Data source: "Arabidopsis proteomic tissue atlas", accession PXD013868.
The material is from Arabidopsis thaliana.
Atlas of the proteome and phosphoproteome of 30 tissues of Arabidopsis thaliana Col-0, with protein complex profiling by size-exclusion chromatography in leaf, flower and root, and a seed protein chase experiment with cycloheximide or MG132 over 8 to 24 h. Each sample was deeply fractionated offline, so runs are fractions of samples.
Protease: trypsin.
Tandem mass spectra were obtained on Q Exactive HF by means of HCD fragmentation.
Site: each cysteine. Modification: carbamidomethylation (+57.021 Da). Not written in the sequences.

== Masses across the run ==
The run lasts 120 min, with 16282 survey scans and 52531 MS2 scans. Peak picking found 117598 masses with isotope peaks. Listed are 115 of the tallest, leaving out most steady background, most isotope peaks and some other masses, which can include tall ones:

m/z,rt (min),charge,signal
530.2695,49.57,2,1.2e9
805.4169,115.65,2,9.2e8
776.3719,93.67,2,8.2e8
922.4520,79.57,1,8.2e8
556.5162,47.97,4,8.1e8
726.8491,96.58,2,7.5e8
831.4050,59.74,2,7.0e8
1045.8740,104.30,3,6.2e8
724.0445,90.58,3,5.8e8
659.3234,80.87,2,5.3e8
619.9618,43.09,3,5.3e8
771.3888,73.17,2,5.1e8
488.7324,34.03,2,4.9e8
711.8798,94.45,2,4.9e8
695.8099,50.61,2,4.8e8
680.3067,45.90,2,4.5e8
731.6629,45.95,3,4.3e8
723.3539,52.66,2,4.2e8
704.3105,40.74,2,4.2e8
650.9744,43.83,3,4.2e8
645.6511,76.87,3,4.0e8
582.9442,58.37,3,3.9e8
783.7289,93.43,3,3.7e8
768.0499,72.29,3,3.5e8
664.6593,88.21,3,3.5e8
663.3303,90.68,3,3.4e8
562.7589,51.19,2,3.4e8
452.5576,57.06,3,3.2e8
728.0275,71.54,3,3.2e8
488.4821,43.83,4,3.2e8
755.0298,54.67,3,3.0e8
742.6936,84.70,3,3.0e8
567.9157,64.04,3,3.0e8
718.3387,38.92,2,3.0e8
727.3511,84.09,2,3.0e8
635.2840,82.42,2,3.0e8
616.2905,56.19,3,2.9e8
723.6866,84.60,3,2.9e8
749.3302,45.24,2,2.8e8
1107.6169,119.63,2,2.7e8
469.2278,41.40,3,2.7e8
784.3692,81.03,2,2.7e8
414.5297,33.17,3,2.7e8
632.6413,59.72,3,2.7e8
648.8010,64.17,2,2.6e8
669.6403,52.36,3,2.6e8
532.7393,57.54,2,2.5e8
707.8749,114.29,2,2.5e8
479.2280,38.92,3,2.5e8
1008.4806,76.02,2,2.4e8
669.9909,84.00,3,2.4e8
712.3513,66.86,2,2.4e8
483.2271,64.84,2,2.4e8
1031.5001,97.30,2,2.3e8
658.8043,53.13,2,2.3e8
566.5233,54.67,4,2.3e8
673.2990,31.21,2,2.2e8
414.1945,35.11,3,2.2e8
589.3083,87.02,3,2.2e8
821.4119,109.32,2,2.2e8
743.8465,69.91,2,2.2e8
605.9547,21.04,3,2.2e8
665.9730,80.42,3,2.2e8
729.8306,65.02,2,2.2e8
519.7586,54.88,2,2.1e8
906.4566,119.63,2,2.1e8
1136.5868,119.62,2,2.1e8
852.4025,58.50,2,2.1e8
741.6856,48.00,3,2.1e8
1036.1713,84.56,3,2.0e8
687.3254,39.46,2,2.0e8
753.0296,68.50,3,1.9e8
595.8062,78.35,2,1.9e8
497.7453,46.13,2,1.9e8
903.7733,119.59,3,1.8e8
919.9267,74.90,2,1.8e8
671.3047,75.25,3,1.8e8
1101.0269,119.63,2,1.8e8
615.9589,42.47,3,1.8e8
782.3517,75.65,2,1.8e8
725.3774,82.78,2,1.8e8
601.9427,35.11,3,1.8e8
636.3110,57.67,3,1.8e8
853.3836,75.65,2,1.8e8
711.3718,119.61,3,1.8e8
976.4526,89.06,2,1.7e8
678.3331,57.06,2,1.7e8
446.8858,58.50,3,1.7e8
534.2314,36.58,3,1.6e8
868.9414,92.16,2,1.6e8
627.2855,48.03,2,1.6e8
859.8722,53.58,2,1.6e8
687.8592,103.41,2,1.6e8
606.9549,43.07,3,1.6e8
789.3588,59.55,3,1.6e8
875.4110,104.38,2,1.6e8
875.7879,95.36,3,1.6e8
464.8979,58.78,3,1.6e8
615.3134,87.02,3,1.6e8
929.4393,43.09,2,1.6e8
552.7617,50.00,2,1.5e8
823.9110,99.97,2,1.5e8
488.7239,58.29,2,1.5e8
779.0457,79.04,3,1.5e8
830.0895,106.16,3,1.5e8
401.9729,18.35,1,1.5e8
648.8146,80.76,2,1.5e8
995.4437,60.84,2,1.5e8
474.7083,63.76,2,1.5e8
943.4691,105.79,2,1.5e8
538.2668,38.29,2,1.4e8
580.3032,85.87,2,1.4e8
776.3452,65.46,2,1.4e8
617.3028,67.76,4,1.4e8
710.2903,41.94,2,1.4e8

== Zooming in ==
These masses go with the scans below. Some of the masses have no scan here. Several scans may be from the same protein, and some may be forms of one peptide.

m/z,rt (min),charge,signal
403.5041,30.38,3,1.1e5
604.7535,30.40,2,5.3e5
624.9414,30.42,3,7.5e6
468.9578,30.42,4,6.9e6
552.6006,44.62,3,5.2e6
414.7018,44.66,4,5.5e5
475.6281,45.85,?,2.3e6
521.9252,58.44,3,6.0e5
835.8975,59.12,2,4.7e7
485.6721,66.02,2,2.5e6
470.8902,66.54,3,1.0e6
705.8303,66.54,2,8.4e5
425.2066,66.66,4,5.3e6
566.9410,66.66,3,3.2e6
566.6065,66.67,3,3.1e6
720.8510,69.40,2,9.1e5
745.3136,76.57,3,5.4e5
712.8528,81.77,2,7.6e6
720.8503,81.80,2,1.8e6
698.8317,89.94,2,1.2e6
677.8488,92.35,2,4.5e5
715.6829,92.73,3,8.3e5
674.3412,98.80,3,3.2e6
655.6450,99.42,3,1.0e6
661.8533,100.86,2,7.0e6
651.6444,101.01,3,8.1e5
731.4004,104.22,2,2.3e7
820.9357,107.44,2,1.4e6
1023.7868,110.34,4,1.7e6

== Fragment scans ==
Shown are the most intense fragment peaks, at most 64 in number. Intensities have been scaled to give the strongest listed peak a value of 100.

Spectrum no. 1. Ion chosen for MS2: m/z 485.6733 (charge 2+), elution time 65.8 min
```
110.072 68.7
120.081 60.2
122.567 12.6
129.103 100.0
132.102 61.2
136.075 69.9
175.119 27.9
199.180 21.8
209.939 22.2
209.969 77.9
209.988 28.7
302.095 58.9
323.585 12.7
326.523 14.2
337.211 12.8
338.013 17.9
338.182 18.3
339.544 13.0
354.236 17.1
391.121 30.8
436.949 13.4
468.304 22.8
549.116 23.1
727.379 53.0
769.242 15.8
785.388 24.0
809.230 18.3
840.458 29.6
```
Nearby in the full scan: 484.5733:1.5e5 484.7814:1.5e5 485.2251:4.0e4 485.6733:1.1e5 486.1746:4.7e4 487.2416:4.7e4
Proposed sequence: no peptide assigned

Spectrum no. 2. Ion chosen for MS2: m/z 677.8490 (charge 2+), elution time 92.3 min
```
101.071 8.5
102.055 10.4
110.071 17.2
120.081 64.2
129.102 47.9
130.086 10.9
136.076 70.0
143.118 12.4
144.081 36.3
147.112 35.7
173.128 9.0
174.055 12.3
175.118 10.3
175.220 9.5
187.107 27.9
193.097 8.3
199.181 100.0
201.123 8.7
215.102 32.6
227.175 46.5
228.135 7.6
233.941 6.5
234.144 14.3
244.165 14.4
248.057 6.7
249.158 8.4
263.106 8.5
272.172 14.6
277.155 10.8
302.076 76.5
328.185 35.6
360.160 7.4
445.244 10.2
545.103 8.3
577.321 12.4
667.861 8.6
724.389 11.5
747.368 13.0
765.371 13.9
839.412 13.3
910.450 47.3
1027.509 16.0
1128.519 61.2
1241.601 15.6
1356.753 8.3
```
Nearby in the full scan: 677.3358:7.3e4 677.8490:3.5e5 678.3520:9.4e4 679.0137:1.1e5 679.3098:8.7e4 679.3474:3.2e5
Proposed sequence: ILW(+31.99)ADFTELSK
Estimated probability: 90%
Protein: E3 ubiquitin-protein ligase listerin (At5g58410, Q9FGI1)
Interpreted peaks: 102.055: imm. E; 120.081: imm. F; 129.102: y1-H2O; 130.086: y1-NH3; 147.112: y1; 173.128: int(LS-CO); 199.181: a2; 201.123: int(LS); 227.175: b2; 234.144: y2; 445.244: b3; 577.321: y5; 724.389: y6; 839.412: y7; 910.450: y8; 1128.519: y9; 1241.601: y10

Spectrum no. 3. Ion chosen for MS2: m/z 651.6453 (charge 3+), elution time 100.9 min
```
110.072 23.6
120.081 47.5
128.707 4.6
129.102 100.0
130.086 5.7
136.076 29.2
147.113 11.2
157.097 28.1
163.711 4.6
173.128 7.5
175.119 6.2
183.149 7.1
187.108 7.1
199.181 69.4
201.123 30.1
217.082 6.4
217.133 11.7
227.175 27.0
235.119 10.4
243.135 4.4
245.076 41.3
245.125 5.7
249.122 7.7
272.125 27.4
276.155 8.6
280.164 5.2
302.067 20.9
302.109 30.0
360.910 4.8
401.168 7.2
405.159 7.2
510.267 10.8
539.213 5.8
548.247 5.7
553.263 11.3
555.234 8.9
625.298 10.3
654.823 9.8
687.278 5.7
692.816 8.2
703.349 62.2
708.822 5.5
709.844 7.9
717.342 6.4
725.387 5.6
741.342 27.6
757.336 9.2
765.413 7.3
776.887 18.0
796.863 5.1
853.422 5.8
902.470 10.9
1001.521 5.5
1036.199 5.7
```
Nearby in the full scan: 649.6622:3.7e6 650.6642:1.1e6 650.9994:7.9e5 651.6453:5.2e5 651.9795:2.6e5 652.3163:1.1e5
Proposed sequence: GVDEFPFCVHLVSW(+3.99)EK
Estimated probability: 85%
Protein: Large ribosomal subunit protein uL16x (RPL10C, Q93W22) (or a close relative)
Interpreted peaks: 110.072: imm. H; 120.081: imm. F; 129.102: a2; 130.086: y1-NH3; 147.113: y1; 157.097: b2; 187.108: int(VS); 217.082: int(DE-CO); 245.076: int(DE); 272.125: b3; 276.155: y2; 401.168: b4; 405.159: int(PFC); 553.263: y4; 654.823: y10^2; 703.349: y11^2; 765.413: y6; 776.887: y12^2; 902.470: y7

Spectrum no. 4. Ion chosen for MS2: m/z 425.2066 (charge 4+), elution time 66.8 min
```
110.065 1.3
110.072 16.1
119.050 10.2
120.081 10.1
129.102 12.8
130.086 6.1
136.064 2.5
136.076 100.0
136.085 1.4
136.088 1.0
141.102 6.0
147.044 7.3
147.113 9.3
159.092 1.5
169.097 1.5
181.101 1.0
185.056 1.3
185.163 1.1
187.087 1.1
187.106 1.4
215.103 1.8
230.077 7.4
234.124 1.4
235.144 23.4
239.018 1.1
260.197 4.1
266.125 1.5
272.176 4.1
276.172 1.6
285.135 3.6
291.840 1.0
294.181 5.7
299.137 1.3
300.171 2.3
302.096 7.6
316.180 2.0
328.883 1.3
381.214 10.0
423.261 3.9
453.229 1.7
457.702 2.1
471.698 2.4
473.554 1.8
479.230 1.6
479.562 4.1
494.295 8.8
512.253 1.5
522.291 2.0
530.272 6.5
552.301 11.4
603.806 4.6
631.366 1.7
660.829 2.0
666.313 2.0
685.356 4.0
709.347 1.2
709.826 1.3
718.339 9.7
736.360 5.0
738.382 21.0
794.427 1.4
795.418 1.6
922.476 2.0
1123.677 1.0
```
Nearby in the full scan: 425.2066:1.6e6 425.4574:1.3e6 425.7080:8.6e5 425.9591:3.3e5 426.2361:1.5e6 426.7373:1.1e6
Proposed sequence: YVDNFHQYHLSFK
Estimated probability: 99%
Protein: Non-specific phospholipase C3 (NPC3, Q9SRQ6)
Interpreted peaks: 110.072: imm. H; 120.081: imm. F; 129.102: y1-H2O; 130.086: y1-NH3; 136.076: imm. Y; 147.113: y1; 187.106: int(VD-CO); 215.103: int(VD); 230.077: int(DN); 235.144: a2; 266.125: int(HQ); 276.172: y2-H2O; 285.135: int(FH); 294.181: y2; 316.180: y5^2; 381.214: y3; 453.229: y7-NH3^2; 479.230: y11^3; 494.295: y4; 512.253: y12^3; 530.272: y8^2; 603.806: y9^2; 631.366: y5; 660.829: y10^2; 709.826: y11-NH3^2; 718.339: y11^2; 794.427: y6; 922.476: y7

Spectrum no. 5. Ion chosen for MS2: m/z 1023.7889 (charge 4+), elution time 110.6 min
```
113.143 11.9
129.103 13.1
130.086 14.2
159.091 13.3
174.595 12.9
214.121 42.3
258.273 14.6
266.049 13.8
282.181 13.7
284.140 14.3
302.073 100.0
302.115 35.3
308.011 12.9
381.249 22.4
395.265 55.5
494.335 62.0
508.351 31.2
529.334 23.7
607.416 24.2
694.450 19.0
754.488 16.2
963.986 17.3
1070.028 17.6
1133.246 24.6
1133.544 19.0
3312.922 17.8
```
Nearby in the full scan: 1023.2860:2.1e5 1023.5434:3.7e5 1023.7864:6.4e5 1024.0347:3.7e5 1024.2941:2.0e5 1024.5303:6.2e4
Proposed sequence: VPALLISPWIEPGTVLHEPNGPEPTSQFEHSSIPATLK with an M+3 precursor
Estimated probability: 40%
Also possible: VPALLISPWIEPGTVLHEPN(+0.98)GPEPTSQFEHSSIPATLK with an M+2 precursor (confidence 15%)
Either deamidation, or the instrument picked a heavier isotope.
Protein: Non-specific phospholipase C3 (NPC3, Q9SRQ6), if the peptide is right
Interpreted peaks, assuming the first: 129.103: y1-H2O; 130.086: y1-NH3; 159.091: imm. W; 282.181: int(PAL); 381.249: b4; 395.265: int(PALL); 494.335: b5; 508.351: int(PALLI); 529.334: y5; 607.416: b6; 694.450: b7; 1133.544: y21^2

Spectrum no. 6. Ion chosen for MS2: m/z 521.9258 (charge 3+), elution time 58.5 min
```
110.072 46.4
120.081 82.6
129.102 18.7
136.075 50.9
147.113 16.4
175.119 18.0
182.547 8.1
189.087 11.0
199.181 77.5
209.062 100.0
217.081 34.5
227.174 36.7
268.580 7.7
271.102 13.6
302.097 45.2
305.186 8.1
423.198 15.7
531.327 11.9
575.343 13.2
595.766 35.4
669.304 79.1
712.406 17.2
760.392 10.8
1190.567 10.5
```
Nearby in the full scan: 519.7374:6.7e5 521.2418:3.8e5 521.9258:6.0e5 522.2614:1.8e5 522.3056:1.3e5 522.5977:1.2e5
Proposed sequence: LLFGDEENDKVER
Estimated probability: 90%
Protein: KIN17-like protein (KIN17, Q9ZVU5)
Interpreted peaks: 120.081: imm. F; 175.119: y1; 199.181: a2; 227.174: b2; 302.097: int(GDE); 531.327: y4; 595.766: y10^2; 669.304: y11^2; 760.392: y6

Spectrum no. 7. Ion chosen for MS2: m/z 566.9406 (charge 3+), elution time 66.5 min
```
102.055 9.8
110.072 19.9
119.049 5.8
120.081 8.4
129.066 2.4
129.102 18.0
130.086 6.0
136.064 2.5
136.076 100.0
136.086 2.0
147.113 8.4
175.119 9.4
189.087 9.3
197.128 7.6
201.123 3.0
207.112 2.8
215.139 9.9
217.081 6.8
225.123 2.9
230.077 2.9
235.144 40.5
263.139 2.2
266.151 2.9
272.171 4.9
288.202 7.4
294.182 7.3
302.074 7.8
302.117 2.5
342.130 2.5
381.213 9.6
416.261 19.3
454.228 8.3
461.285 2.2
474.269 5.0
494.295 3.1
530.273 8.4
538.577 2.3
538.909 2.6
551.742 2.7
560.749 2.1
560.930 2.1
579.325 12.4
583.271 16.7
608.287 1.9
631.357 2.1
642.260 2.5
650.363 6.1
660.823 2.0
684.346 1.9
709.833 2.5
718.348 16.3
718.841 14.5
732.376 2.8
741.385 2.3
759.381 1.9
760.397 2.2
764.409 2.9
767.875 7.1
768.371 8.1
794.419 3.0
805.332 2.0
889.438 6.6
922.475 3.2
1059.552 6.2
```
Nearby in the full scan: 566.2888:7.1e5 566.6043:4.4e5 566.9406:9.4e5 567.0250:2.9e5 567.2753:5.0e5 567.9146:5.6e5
Proposed sequence: YVDNFHQYHLSFK with an M+1 precursor
Estimated probability: 99%
Protein: Non-specific phospholipase C3 (NPC3, Q9SRQ6)
Interpreted peaks: 110.072: imm. H; 120.081: imm. F; 129.102: y1-H2O; 130.086: y1-NH3; 136.076: imm. Y; 147.113: y1; 201.123: int(LS); 230.077: int(DN); 235.144: a2; 263.139: b2; 294.182: y2; 381.213: y3; 494.295: y4; 530.273: y8^2; 560.930: prec-NH3^3; 631.357: y5; 660.823: y10^2; 709.833: y11-NH3^2; 718.348: y11^2; 767.875: y12^2; 768.371: y12^2 iso1; 794.419: y6; 922.475: y7

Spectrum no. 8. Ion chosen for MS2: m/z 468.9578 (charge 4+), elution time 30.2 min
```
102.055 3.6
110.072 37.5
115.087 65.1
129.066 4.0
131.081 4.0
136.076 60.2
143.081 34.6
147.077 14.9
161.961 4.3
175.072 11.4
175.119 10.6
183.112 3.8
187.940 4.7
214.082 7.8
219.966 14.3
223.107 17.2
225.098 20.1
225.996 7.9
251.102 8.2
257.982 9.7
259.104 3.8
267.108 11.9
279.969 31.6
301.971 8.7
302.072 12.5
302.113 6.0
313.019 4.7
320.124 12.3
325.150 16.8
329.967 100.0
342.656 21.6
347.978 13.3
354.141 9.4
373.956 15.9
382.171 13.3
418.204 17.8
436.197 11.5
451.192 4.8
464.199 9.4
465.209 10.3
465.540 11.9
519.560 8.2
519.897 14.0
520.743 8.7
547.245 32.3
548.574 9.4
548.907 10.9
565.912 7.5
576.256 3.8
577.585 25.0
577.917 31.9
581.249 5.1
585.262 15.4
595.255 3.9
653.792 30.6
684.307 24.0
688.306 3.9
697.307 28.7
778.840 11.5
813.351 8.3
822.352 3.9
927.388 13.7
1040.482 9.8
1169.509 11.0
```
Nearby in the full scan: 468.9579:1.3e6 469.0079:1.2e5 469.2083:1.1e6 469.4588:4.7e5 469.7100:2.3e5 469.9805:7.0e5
Proposed sequence: AASSYSHEINEHENER
Estimated probability: 99%
Protein: Bet1-like SNARE 1-1 (BET11, Q9M2J9)
Interpreted peaks: 102.055: imm. E; 110.072: imm. H; 115.087: a2; 136.076: imm. Y; 143.081: b2; 147.077: int(SS-CO); 175.072: int(SS); 175.119: y1; 223.107: int(SY-CO); 225.098: int(SH); 251.102: int(SY); 267.108: int(HE); 342.656: y5^2; 354.141: int(SHE); 418.204: y3; 436.197: y10^3; 464.199: y7^2; 465.209: y11^3; 465.540: y11^3 iso1; 519.560: y12^3; 519.897: y12^3 iso1; 520.743: y8^2; 547.245: y4; 548.574: y13^3; 548.907: y13^3 iso1; 576.256: y9-H2O^2; 577.585: y14^3; 577.917: y14^3 iso1; 585.262: y9^2; 595.255: b11^2; 653.792: y10^2; 684.307: y5; 688.306: y11-H2O^2; 697.307: y11^2; 778.840: y12^2; 813.351: y6; 822.352: y13^2; 927.388: y7; 1040.482: y8; 1169.509: y9

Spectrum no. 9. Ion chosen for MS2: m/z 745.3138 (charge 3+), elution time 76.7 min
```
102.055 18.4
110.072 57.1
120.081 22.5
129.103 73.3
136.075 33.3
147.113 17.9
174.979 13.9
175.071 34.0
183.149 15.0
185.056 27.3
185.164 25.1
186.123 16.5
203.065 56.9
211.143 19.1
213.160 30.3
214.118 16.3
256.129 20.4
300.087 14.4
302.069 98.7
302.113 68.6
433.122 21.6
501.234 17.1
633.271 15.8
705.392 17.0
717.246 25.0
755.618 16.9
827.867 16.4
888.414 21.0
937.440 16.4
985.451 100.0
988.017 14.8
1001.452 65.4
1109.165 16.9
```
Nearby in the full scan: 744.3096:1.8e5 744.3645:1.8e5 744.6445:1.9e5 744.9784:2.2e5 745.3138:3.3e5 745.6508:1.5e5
Proposed sequence: none found

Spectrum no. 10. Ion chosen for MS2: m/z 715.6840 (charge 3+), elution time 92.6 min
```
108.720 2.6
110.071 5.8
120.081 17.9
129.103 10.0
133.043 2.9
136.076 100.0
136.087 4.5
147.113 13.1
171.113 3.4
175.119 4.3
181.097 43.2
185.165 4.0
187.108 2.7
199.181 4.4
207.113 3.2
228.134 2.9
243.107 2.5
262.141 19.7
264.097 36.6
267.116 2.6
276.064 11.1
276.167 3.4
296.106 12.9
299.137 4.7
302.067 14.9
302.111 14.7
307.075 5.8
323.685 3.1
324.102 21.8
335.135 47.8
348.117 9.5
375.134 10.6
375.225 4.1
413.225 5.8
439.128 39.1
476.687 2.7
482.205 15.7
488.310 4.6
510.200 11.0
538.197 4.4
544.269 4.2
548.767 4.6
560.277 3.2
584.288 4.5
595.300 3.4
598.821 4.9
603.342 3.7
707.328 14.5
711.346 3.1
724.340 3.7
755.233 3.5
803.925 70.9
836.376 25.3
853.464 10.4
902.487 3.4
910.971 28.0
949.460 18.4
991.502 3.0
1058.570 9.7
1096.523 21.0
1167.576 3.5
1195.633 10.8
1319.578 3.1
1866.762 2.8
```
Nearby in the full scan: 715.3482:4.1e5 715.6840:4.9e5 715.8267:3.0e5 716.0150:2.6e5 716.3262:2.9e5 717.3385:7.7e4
Proposed sequence: YCDVPNSIHDLQVDLIDK with an M+1 precursor
Estimated probability: 99%
Protein: E3 ubiquitin-protein ligase listerin (At5g58410, Q9FGI1)
Interpreted peaks: 110.071: imm. H; 129.103: y1-H2O; 133.043: imm. C(cam); 136.076: imm. Y; 147.113: y1; 228.134: int(QV); 262.141: y2; 276.064: int(CD); 296.106: a2; 299.137: int(PNS); 324.102: b2; 375.134: int(CDV); 375.225: y3; 439.128: b3; 488.310: y4; 510.200: a4; 538.197: b4; 603.342: y5; 803.925: y14^2; 853.464: y15^2; 910.971: y16^2; 1058.570: y9; 1195.633: y10

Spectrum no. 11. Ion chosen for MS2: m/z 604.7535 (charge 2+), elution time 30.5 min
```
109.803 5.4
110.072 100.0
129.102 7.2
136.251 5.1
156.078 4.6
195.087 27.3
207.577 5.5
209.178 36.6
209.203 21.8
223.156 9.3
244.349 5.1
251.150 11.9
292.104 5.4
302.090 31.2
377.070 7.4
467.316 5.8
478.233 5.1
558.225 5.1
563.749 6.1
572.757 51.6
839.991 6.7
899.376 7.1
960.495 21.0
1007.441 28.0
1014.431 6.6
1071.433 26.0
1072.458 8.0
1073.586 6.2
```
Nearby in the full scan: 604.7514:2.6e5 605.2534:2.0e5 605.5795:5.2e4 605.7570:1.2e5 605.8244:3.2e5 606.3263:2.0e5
Proposed sequence: HGDDIEGM(+15.99)YR
Estimated probability: 90%
Protein: Nucleolar protein 16 (At1g02870, A0A654E7I8)
Interpreted peaks: 110.072: imm. H; 195.087: b2; 292.104: b3-H2O; 572.757: prec-CH4SO^2; 899.376: y7; 1007.441: y9-CH4SO; 1014.431: y8; 1071.433: y9

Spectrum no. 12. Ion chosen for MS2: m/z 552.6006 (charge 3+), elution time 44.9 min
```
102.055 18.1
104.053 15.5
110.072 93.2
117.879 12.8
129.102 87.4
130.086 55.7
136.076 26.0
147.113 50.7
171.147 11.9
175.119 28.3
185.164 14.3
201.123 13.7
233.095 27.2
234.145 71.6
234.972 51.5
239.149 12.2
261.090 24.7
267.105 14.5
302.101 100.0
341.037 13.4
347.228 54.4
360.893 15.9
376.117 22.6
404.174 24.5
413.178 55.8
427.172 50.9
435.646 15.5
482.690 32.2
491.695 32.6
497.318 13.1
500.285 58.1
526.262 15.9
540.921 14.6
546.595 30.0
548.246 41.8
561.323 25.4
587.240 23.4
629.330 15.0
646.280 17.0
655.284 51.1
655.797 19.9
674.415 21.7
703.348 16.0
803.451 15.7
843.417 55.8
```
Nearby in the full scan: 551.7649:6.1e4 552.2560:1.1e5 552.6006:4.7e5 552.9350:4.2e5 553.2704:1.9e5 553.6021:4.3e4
Proposed sequence: EEGRDEHEIVDLSK
Estimated probability: 99%
Protein: Non-specific phospholipase C3 (NPC3, Q9SRQ6)
Interpreted peaks: 102.055: a1; 110.072: imm. H; 129.102: y1-H2O; 130.086: y1-NH3; 147.113: y1; 201.123: int(LS); 234.145: y2; 347.228: y3; 427.172: b7^2; 482.690: b8-H2O^2; 491.695: b8^2; 546.595: prec-H2O^3; 548.246: b9^2; 561.323: y5; 587.240: b5; 646.280: b11-H2O^2; 655.284: b11^2; 674.415: y6; 803.451: y7

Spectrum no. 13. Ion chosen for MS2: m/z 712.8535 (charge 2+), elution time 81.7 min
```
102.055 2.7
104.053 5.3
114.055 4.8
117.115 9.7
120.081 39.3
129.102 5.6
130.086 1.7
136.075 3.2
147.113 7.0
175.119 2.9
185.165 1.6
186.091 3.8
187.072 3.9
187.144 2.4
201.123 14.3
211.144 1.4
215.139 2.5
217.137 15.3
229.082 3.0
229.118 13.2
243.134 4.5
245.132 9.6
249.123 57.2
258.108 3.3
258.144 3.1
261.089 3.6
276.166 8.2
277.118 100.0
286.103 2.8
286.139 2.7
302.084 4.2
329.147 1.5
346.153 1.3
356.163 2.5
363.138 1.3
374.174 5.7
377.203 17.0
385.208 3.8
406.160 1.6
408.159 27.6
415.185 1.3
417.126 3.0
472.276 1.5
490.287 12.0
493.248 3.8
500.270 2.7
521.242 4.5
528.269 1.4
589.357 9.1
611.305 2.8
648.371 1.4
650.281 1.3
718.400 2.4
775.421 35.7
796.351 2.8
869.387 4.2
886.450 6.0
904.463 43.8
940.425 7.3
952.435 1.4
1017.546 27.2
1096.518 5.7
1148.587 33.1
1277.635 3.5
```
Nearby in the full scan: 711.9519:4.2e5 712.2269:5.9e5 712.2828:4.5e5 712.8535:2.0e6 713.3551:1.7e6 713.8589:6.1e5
Proposed sequence: FEMLEGEVLTEK
Estimated probability: 99%
Protein: Uncharacterized protein (AXX17_At2g42160, A0A178VN90)
Interpreted peaks: 102.055: imm. E; 104.053: imm. M; 120.081: imm. F; 129.102: y1-H2O; 130.086: y1-NH3; 147.113: y1; 187.072: int(EG); 187.144: int(LT-CO); 201.123: int(EV-CO); 215.139: int(LT); 217.137: int(ML-CO); 229.118: int(EV); 243.134: int(LE); 245.132: int(ML); 249.123: a2; 258.144: y2-H2O; 261.089: int(EM); 277.118: b2; 286.139: int(GEV); 356.163: int(EML-H2O); 374.174: int(EML); 377.203: y3; 408.159: b3; 415.185: int(EGEV); 472.276: y4-H2O; 490.287: y4; 493.248: a4; 500.270: y9-H2O^2; 521.242: b4; 589.357: y5; 650.281: b5; 718.400: y6; 775.421: y7; 886.450: y8-H2O; 904.463: y8; 1017.546: y9; 1148.587: y10; 1277.635: y11

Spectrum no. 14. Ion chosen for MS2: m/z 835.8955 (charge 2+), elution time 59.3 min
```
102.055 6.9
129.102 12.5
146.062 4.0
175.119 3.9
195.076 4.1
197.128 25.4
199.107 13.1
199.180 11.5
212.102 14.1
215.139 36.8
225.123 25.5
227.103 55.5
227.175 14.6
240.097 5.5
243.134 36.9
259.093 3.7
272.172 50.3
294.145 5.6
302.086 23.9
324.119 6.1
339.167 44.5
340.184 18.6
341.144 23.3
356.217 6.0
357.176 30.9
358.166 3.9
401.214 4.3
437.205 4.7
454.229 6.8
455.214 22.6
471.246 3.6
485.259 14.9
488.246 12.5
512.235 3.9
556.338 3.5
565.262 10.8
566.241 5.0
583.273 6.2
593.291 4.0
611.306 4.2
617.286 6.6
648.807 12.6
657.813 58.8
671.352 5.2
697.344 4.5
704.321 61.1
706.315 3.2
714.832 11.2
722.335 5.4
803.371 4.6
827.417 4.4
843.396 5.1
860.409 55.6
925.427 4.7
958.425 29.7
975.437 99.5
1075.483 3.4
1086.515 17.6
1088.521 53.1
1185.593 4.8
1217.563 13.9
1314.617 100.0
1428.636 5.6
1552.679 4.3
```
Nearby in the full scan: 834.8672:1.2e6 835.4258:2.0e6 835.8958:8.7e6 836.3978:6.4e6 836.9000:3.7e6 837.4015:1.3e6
Proposed sequence: ELNPEIDGVSESEPR
Estimated probability: 99%
Protein: Non-specific phospholipase C3 (NPC3, Q9SRQ6)
Interpreted peaks: 102.055: a1; 175.119: y1; 199.107: int(PE-CO); 212.102: int(NP); 215.139: a2; 225.123: b2-H2O; 227.103: int(PE); 243.134: b2; 272.172: y2; 339.167: b3-H2O; 340.184: int(PEI); 341.144: int(NPE); 357.176: b3; 401.214: y3; 437.205: b4-NH3; 454.229: b4; 455.214: int(PEID); 488.246: y4; 512.235: int(PEIDG); 565.262: b5-H2O; 566.241: b5-NH3; 583.273: b5; 611.306: int(PEIDGV); 617.286: y5; 648.807: y12-H2O^2; 657.813: y12^2; 704.321: y6; 706.315: y13-NH3^2; 714.832: y13^2; 860.409: y8; 975.437: y9; 1088.521: y10; 1217.563: y11; 1314.617: y12

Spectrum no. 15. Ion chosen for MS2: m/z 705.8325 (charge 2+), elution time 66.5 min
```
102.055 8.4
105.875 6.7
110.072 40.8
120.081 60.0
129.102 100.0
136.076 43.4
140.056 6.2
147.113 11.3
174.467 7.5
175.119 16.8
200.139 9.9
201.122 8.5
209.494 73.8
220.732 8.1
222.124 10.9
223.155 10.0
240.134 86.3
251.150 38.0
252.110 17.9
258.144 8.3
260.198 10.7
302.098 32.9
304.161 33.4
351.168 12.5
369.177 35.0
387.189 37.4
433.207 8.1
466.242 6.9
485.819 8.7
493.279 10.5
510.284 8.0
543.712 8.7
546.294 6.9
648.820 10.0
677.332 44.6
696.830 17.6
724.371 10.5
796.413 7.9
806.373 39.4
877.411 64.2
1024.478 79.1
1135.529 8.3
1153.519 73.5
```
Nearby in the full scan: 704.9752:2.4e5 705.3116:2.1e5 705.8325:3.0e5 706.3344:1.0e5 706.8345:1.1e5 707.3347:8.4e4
Proposed sequence: EKEFAEMLEER
Estimated probability: 99%
Protein: Golgin candidate 4 (GC4, Q8VYU6)
Interpreted peaks: 102.055: a1; 120.081: imm. F; 175.119: y1; 240.134: b2-H2O; 258.144: b2; 304.161: y2; 369.177: b3-H2O; 387.189: b3; 433.207: y3; 546.294: y4; 677.332: y5; 696.830: prec-H2O^2; 806.373: y6; 877.411: y7; 1024.478: y8; 1135.529: y9-H2O; 1153.519: y9

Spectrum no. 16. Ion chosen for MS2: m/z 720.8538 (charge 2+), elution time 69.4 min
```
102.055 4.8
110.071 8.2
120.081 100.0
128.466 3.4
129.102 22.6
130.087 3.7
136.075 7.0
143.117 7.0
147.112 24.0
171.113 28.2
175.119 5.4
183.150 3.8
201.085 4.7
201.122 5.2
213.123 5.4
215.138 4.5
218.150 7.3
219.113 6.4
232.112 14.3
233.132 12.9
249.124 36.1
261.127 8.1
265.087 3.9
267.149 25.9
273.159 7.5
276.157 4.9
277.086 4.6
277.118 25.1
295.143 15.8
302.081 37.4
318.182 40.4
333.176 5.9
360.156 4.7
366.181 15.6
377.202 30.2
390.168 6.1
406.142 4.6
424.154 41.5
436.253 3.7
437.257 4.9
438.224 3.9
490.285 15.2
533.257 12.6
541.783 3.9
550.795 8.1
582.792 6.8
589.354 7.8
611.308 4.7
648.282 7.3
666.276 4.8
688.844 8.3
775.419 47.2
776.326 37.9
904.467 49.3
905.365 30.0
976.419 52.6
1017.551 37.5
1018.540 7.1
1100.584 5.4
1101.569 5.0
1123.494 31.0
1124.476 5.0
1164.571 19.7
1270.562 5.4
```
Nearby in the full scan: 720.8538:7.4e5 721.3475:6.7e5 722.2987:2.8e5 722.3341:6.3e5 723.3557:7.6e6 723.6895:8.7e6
Against scan 13, this peptide measures about 16.00 Da heavier. The peaks in common include that scan's b2, y1, y3, y4, y5, y7, y8 and y9. Moved by the same mass: that scan's b3 to 424.154, b5 to 666.276, y10 to 1164.571.
Proposed sequence: FEM(+15.99)LEGEVLTEK
Estimated probability: 90%
Protein: Uncharacterized protein (AXX17_At2g42160, A0A178VN90)
Interpreted peaks: 102.055: imm. E; 120.081: imm. F; 129.102: y1-H2O; 130.087: y1-NH3; 147.112: y1; 215.138: int(LT); 233.132: int(M(+15.99)L-CO); 249.124: a2; 261.127: int(M(+15.99)L); 276.157: y2; 277.086: int(EM(+15.99)); 277.118: b2; 360.156: b3-CH4SO; 377.202: y3; 390.168: int(EM(+15.99)L); 406.142: b3-H2O; 424.154: b3; 490.285: y4; 550.795: y10-CH4SO^2; 582.792: y10^2; 589.354: y5; 666.276: b5; 688.844: prec-CH4SO^2; 775.419: y7; 904.467: y8; 1017.551: y9; 1100.584: y10-CH4SO; 1164.571: y10
Probable second peptide in the scan: VAFFAEGADAEDAK, 2+, precursor 720.84. Ions: 171.113: b2; 218.150: y2; 318.182: b3; 333.176: y3; 533.257: y5; 648.282: y6; 976.419: y10; 1123.494: y11; 1270.562: y12

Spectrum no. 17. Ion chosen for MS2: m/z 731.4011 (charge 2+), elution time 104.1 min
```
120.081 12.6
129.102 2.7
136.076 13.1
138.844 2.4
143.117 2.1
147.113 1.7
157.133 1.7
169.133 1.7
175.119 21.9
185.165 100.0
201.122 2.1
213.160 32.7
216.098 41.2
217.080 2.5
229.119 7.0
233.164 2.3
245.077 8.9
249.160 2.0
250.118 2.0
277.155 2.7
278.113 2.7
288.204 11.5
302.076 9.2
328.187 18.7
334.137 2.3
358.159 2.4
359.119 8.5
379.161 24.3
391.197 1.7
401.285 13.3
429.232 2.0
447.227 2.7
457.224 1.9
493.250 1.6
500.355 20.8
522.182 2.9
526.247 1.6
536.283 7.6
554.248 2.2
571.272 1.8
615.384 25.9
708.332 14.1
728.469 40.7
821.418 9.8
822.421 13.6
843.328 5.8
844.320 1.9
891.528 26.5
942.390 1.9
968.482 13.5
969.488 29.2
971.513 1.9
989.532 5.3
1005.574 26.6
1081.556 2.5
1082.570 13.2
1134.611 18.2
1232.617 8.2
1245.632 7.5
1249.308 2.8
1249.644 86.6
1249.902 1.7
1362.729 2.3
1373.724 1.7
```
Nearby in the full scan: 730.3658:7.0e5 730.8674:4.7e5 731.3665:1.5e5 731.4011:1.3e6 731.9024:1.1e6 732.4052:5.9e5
Proposed sequence: VIDENYLDVILR
Estimated probability: 99%
Protein: Uncharacterized protein (AXX17_At2g42160, A0A178VN90)
Interpreted peaks: 136.076: imm. Y; 175.119: y1; 185.165: a2; 201.122: int(ID-CO); 213.160: b2; 217.080: int(DE-CO); 229.119: int(ID); 245.077: int(DE); 249.160: int(YL-CO); 250.118: int(NY-CO); 277.155: int(YL); 278.113: int(NY); 288.204: y2; 328.187: b3; 358.159: int(IDE); 359.119: int(DEN); 391.197: int(NYL); 401.285: y3; 429.232: a4; 457.224: b4; 500.355: y4; 522.182: int(DENY); 554.248: b5-NH3; 571.272: b5; 615.384: y5; 728.469: y6; 891.528: y7; 1005.574: y8; 1134.611: y9; 1232.617: y10-NH3; 1249.644: y10; 1362.729: y11

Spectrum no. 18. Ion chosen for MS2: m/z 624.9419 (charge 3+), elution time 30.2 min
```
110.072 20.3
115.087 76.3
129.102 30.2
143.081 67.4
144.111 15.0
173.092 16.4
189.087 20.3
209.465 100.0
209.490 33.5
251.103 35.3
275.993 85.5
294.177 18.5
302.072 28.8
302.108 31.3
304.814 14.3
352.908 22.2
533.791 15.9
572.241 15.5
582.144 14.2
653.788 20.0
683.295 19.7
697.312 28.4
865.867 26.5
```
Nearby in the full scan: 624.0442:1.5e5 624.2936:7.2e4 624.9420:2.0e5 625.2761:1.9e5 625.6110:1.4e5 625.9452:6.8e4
The same neutral mass as scan 8, at another charge and at about the same time. Recurring here: scan 8's b2, y10^2 and y11^2.
Proposed sequence: AASSYSHEINEHENER
Estimated probability: 60%
Protein: Bet1-like SNARE 1-1 (BET11, Q9M2J9), if the peptide is right
Interpreted peaks: 110.072: imm. H; 115.087: a2; 143.081: b2; 653.788: y10^2; 697.312: y11^2; 865.867: y14^2

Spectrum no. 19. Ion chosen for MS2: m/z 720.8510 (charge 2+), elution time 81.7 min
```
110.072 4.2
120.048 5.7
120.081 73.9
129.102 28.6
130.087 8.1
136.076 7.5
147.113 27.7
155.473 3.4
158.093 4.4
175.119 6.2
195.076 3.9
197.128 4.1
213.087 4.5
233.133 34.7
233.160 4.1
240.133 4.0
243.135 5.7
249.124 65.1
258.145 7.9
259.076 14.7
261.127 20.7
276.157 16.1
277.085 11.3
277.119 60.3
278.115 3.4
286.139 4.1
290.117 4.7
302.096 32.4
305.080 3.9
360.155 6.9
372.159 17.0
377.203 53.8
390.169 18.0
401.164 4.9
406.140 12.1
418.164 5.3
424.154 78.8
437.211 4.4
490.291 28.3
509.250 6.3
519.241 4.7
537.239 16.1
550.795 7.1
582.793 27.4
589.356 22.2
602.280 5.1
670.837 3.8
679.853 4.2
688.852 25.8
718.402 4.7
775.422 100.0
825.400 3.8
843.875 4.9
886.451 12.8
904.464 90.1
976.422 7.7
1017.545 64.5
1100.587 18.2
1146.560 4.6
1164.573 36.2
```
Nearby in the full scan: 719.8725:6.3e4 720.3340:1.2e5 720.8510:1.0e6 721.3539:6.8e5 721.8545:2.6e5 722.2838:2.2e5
The same precursor as scan 16, but 12 min later. Shared peaks include that scan's y3, y4, y5, y7, y8, y9, y10 and y10^2.
Proposed sequence: FEM(+15.99)LEGEVLTEK
Estimated probability: 99%
Protein: Uncharacterized protein (AXX17_At2g42160, A0A178VN90)
Interpreted peaks: 120.081: imm. F; 129.102: y1-H2O; 130.087: y1-NH3; 147.113: y1; 233.133: int(M(+15.99)L-CO); 243.135: int(LE); 249.124: a2; 258.145: y2-H2O; 259.076: int(EM(+15.99)-H2O); 261.127: int(M(+15.99)L); 276.157: y2; 277.085: int(EM(+15.99)); 277.119: b2; 286.139: int(GEV); 360.155: b3-CH4SO; 372.159: int(EM(+15.99)L-H2O); 377.203: y3; 390.169: int(EM(+15.99)L); 406.140: b3-H2O; 424.154: b3; 490.291: y4; 537.239: b4; 550.795: y10-CH4SO^2; 582.793: y10^2; 589.356: y5; 602.280: b5-CH4SO; 688.852: prec-CH4SO^2; 718.402: y6; 775.422: y7; 886.451: y8-H2O; 904.464: y8; 1017.545: y9; 1100.587: y10-CH4SO; 1164.573: y10

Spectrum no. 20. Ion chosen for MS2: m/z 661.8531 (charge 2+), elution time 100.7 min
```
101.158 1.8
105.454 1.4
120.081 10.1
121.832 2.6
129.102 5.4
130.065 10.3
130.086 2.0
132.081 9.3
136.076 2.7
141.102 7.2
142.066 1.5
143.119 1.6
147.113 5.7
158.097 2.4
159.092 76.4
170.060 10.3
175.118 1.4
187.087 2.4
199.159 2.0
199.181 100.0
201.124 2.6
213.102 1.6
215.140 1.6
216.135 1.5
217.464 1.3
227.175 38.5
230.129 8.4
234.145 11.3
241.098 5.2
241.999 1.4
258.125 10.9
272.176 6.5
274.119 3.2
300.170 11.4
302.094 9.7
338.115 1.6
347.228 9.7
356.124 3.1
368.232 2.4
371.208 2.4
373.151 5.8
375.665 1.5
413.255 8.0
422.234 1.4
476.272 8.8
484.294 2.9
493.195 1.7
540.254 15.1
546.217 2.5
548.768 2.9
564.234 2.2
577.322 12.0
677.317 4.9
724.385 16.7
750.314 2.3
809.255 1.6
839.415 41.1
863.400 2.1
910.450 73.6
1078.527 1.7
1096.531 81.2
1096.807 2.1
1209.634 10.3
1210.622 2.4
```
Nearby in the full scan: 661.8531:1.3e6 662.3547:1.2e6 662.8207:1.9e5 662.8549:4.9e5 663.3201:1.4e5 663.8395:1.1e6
Compared with scan 2, this peptide measures about 31.99 Da lighter. Recurring here: that scan's b2, y1, y2, y5, y6, y7 and y8. Shifted by that mass: scan 2's b3 to 413.255, y9 to 1096.531.
Proposed sequence: ILWADFTELSK
Estimated probability: 99%
Protein: E3 ubiquitin-protein ligase listerin (At5g58410, Q9FGI1)
Interpreted peaks: 120.081: imm. F; 129.102: y1-H2O; 130.086: y1-NH3; 147.113: y1; 159.092: imm. W; 199.181: a2; 201.124: int(LS); 216.135: y2-H2O; 227.175: b2; 230.129: int(WA-CO); 234.145: y2; 258.125: int(WA); 272.176: int(LW-CO); 300.170: int(LW); 347.228: y3; 371.208: int(LWA); 373.151: int(WAD); 413.255: b3; 476.272: y4; 484.294: b4; 493.195: int(DFTE); 540.254: y9-NH3^2; 548.768: y9^2; 577.322: y5; 724.385: y6; 839.415: y7; 910.450: y8; 1078.527: y9-H2O; 1096.531: y9

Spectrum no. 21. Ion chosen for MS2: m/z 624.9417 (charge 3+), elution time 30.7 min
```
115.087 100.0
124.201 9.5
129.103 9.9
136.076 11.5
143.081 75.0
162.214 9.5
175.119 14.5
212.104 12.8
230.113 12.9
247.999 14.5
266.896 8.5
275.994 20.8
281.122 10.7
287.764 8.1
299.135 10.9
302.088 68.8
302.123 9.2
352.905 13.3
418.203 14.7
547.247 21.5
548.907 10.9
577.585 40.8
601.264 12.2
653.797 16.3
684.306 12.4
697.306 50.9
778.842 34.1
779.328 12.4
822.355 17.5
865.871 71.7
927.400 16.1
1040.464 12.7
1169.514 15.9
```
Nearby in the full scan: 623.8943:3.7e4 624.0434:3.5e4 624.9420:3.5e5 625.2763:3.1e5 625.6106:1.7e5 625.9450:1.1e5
Same neutral mass as scan 8, in a different charge state and at about the same time. The peaks in common include that scan's y7, y8, y9, y10^2, y11^2, y12^2, y13^2 and y14^3.
Proposed sequence: AASSYSHEINEHENER
Estimated probability: 99%
Protein: Bet1-like SNARE 1-1 (BET11, Q9M2J9)
Interpreted peaks: 115.087: a2; 136.076: imm. Y; 143.081: b2; 175.119: y1; 212.104: b3-H2O; 230.113: b3; 299.135: b4-H2O; 418.203: y3; 547.247: y4; 577.585: y14^3; 601.264: y15^3; 653.797: y10^2; 684.306: y5; 697.306: y11^2; 778.842: y12^2; 822.355: y13^2; 865.871: y14^2; 927.400: y7; 1040.464: y8; 1169.514: y9

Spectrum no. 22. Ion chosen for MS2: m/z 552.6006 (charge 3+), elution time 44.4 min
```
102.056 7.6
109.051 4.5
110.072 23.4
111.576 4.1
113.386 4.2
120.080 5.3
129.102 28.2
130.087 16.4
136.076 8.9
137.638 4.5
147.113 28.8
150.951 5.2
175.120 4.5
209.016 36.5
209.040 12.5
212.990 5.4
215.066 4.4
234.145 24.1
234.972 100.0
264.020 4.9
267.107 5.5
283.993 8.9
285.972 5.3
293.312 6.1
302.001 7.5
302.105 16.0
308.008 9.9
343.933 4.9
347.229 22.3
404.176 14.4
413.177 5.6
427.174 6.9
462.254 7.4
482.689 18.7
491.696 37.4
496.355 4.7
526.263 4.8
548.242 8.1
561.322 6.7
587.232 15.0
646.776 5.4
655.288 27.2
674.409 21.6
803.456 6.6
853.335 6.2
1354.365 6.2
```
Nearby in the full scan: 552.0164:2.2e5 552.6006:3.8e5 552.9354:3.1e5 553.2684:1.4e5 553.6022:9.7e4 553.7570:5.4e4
The same precursor as scan 12. Shared peaks include scan 12's b9^2, b11^2, y1, y2, y3, y5, y6 and y7.
Proposed sequence: EEGRDEHEIVDLSK
Estimated probability: 99%
Protein: Non-specific phospholipase C3 (NPC3, Q9SRQ6)
Interpreted peaks: 102.056: a1; 110.072: imm. H; 129.102: y1-H2O; 130.087: y1-NH3; 147.113: y1; 234.145: y2; 267.107: int(EH); 347.229: y3; 427.174: b7^2; 462.254: y4; 482.689: b8-H2O^2; 491.696: b8^2; 548.242: b9^2; 561.322: y5; 587.232: b5; 646.776: b11-NH3^2; 655.288: b11^2; 674.409: y6; 803.456: y7; 853.335: b7

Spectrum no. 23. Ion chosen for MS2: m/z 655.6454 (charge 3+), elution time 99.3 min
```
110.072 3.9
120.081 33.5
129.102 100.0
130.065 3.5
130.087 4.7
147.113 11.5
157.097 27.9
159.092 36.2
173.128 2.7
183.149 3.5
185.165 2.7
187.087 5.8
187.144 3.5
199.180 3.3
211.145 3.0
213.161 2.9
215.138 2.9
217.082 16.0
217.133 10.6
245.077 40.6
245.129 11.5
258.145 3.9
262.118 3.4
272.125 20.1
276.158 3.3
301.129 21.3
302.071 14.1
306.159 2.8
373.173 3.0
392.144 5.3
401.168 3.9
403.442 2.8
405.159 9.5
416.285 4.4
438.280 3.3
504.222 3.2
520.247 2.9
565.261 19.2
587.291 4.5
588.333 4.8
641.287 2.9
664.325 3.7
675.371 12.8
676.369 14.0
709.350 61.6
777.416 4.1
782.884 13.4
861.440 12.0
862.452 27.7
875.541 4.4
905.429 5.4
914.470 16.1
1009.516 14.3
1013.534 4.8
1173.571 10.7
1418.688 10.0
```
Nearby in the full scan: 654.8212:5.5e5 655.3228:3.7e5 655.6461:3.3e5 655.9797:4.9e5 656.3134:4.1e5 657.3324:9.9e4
Compared with scan 3, the neutral mass is about 12.00 Da heavier. The peaks in common include that scan's b2, b3, b4, y1 and y2. Shifted by that mass, divided by the ion's charge: that scan's y4 to 565.261, y6 to 777.416, y7 to 914.470, y11^2 to 709.350, y12^2 to 782.884.
Proposed sequence: GVDEFPFCVHLVSW(+15.99)EK
Estimated probability: 75%
Protein: Large ribosomal subunit protein uL16x (RPL10C, Q93W22) (or a close relative), if the peptide is right
Interpreted peaks: 110.072: imm. H; 120.081: imm. F; 129.102: a2; 130.087: y1-NH3; 147.113: y1; 157.097: b2; 159.092: imm. W; 185.165: int(LV-CO); 213.161: int(LV); 217.082: int(DE-CO); 217.133: int(FP-CO); 245.077: int(DE); 245.129: int(FP); 258.145: y2-H2O; 272.125: b3; 276.158: y2; 373.173: a4; 392.144: int(DEF); 401.168: b4; 405.159: int(PFC); 565.261: y4; 587.291: y9^2; 641.287: int(PFCVH); 664.325: y5; 709.350: y11^2; 777.416: y6; 782.884: y12^2; 914.470: y7; 1013.534: y8; 1173.571: y9

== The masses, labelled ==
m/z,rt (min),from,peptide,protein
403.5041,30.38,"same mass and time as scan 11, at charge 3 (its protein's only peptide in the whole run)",HGDDIEGM(+15.99)YR,Nucleolar protein 16 (A0A654E7I8) (rests on one peptide)
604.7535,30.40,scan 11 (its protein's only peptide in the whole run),HGDDIEGM(+15.99)YR,Nucleolar protein 16 (A0A654E7I8) (rests on one peptide)
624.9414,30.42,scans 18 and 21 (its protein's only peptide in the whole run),AASSYSHEINEHENER,BET11 (rests on one peptide)
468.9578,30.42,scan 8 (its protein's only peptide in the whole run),AASSYSHEINEHENER,BET11 (rests on one peptide)
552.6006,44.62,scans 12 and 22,EEGRDEHEIVDLSK,NPC3
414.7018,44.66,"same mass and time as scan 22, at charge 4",EEGRDEHEIVDLSK,NPC3
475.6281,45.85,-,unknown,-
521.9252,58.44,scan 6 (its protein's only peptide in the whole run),LLFGDEENDKVER,KIN17 (rests on one peptide)
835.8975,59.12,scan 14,ELNPEIDGVSESEPR,NPC3
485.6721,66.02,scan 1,unknown,-
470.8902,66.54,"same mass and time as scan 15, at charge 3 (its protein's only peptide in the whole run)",EKEFAEMLEER,GC4 (rests on one peptide)
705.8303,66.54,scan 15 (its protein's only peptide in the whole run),EKEFAEMLEER,GC4 (rests on one peptide)
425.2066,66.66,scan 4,YVDNFHQYHLSFK,NPC3
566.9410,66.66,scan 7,YVDNFHQYHLSFK with an M+1 precursor,NPC3
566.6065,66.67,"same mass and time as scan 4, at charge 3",YVDNFHQYHLSFK,NPC3
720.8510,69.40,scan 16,FEM(+15.99)LEGEVLTEK,Uncharacterized protein (A0A178VN90)
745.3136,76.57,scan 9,unknown,-
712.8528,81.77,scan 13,FEMLEGEVLTEK,Uncharacterized protein (A0A178VN90)
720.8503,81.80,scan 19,FEM(+15.99)LEGEVLTEK,Uncharacterized protein (A0A178VN90)
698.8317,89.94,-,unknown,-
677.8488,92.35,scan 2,ILW(+31.99)ADFTELSK,At5g58410
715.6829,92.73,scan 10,YCDVPNSIHDLQVDLIDK with an M+1 precursor,At5g58410
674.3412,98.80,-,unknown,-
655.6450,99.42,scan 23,GVDEFPFCVHLVSW(+15.99)EK (uncertain),"RPL10C (or a close relative), if the peptide is right"
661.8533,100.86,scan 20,ILWADFTELSK,At5g58410
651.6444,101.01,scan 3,GVDEFPFCVHLVSW(+3.99)EK,RPL10C (or a close relative)
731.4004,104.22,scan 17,VIDENYLDVILR,Uncharacterized protein (A0A178VN90)
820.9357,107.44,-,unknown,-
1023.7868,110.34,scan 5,VPALLISPWIEPGTVLHEPNGPEPTSQFEHSSIPATLK with an M+3 precursor (only a guess),"NPC3, if the peptide is right"

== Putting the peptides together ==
- Scans 2, 10 and 20: 2 peptides of E3 ubiquitin-protein ligase listerin (At5g58410, Q9FGI1). These scans cover residues 453-470 and 475-485 of its 1873 residues.
- Scans 4, 7, 12, 14 and 22: 3 peptides of Non-specific phospholipase C3 (NPC3, Q9SRQ6). These scans cover residues 38-52, 222-234 and 487-500 of its 523 residues. Scan 5 may belong here too.
- Scans 13, 16, 17 and 19: 2 peptides of Uncharacterized protein (AXX17_At2g42160, A0A178VN90). These scans cover residues 829-840 and 934-945 of its 1021 residues.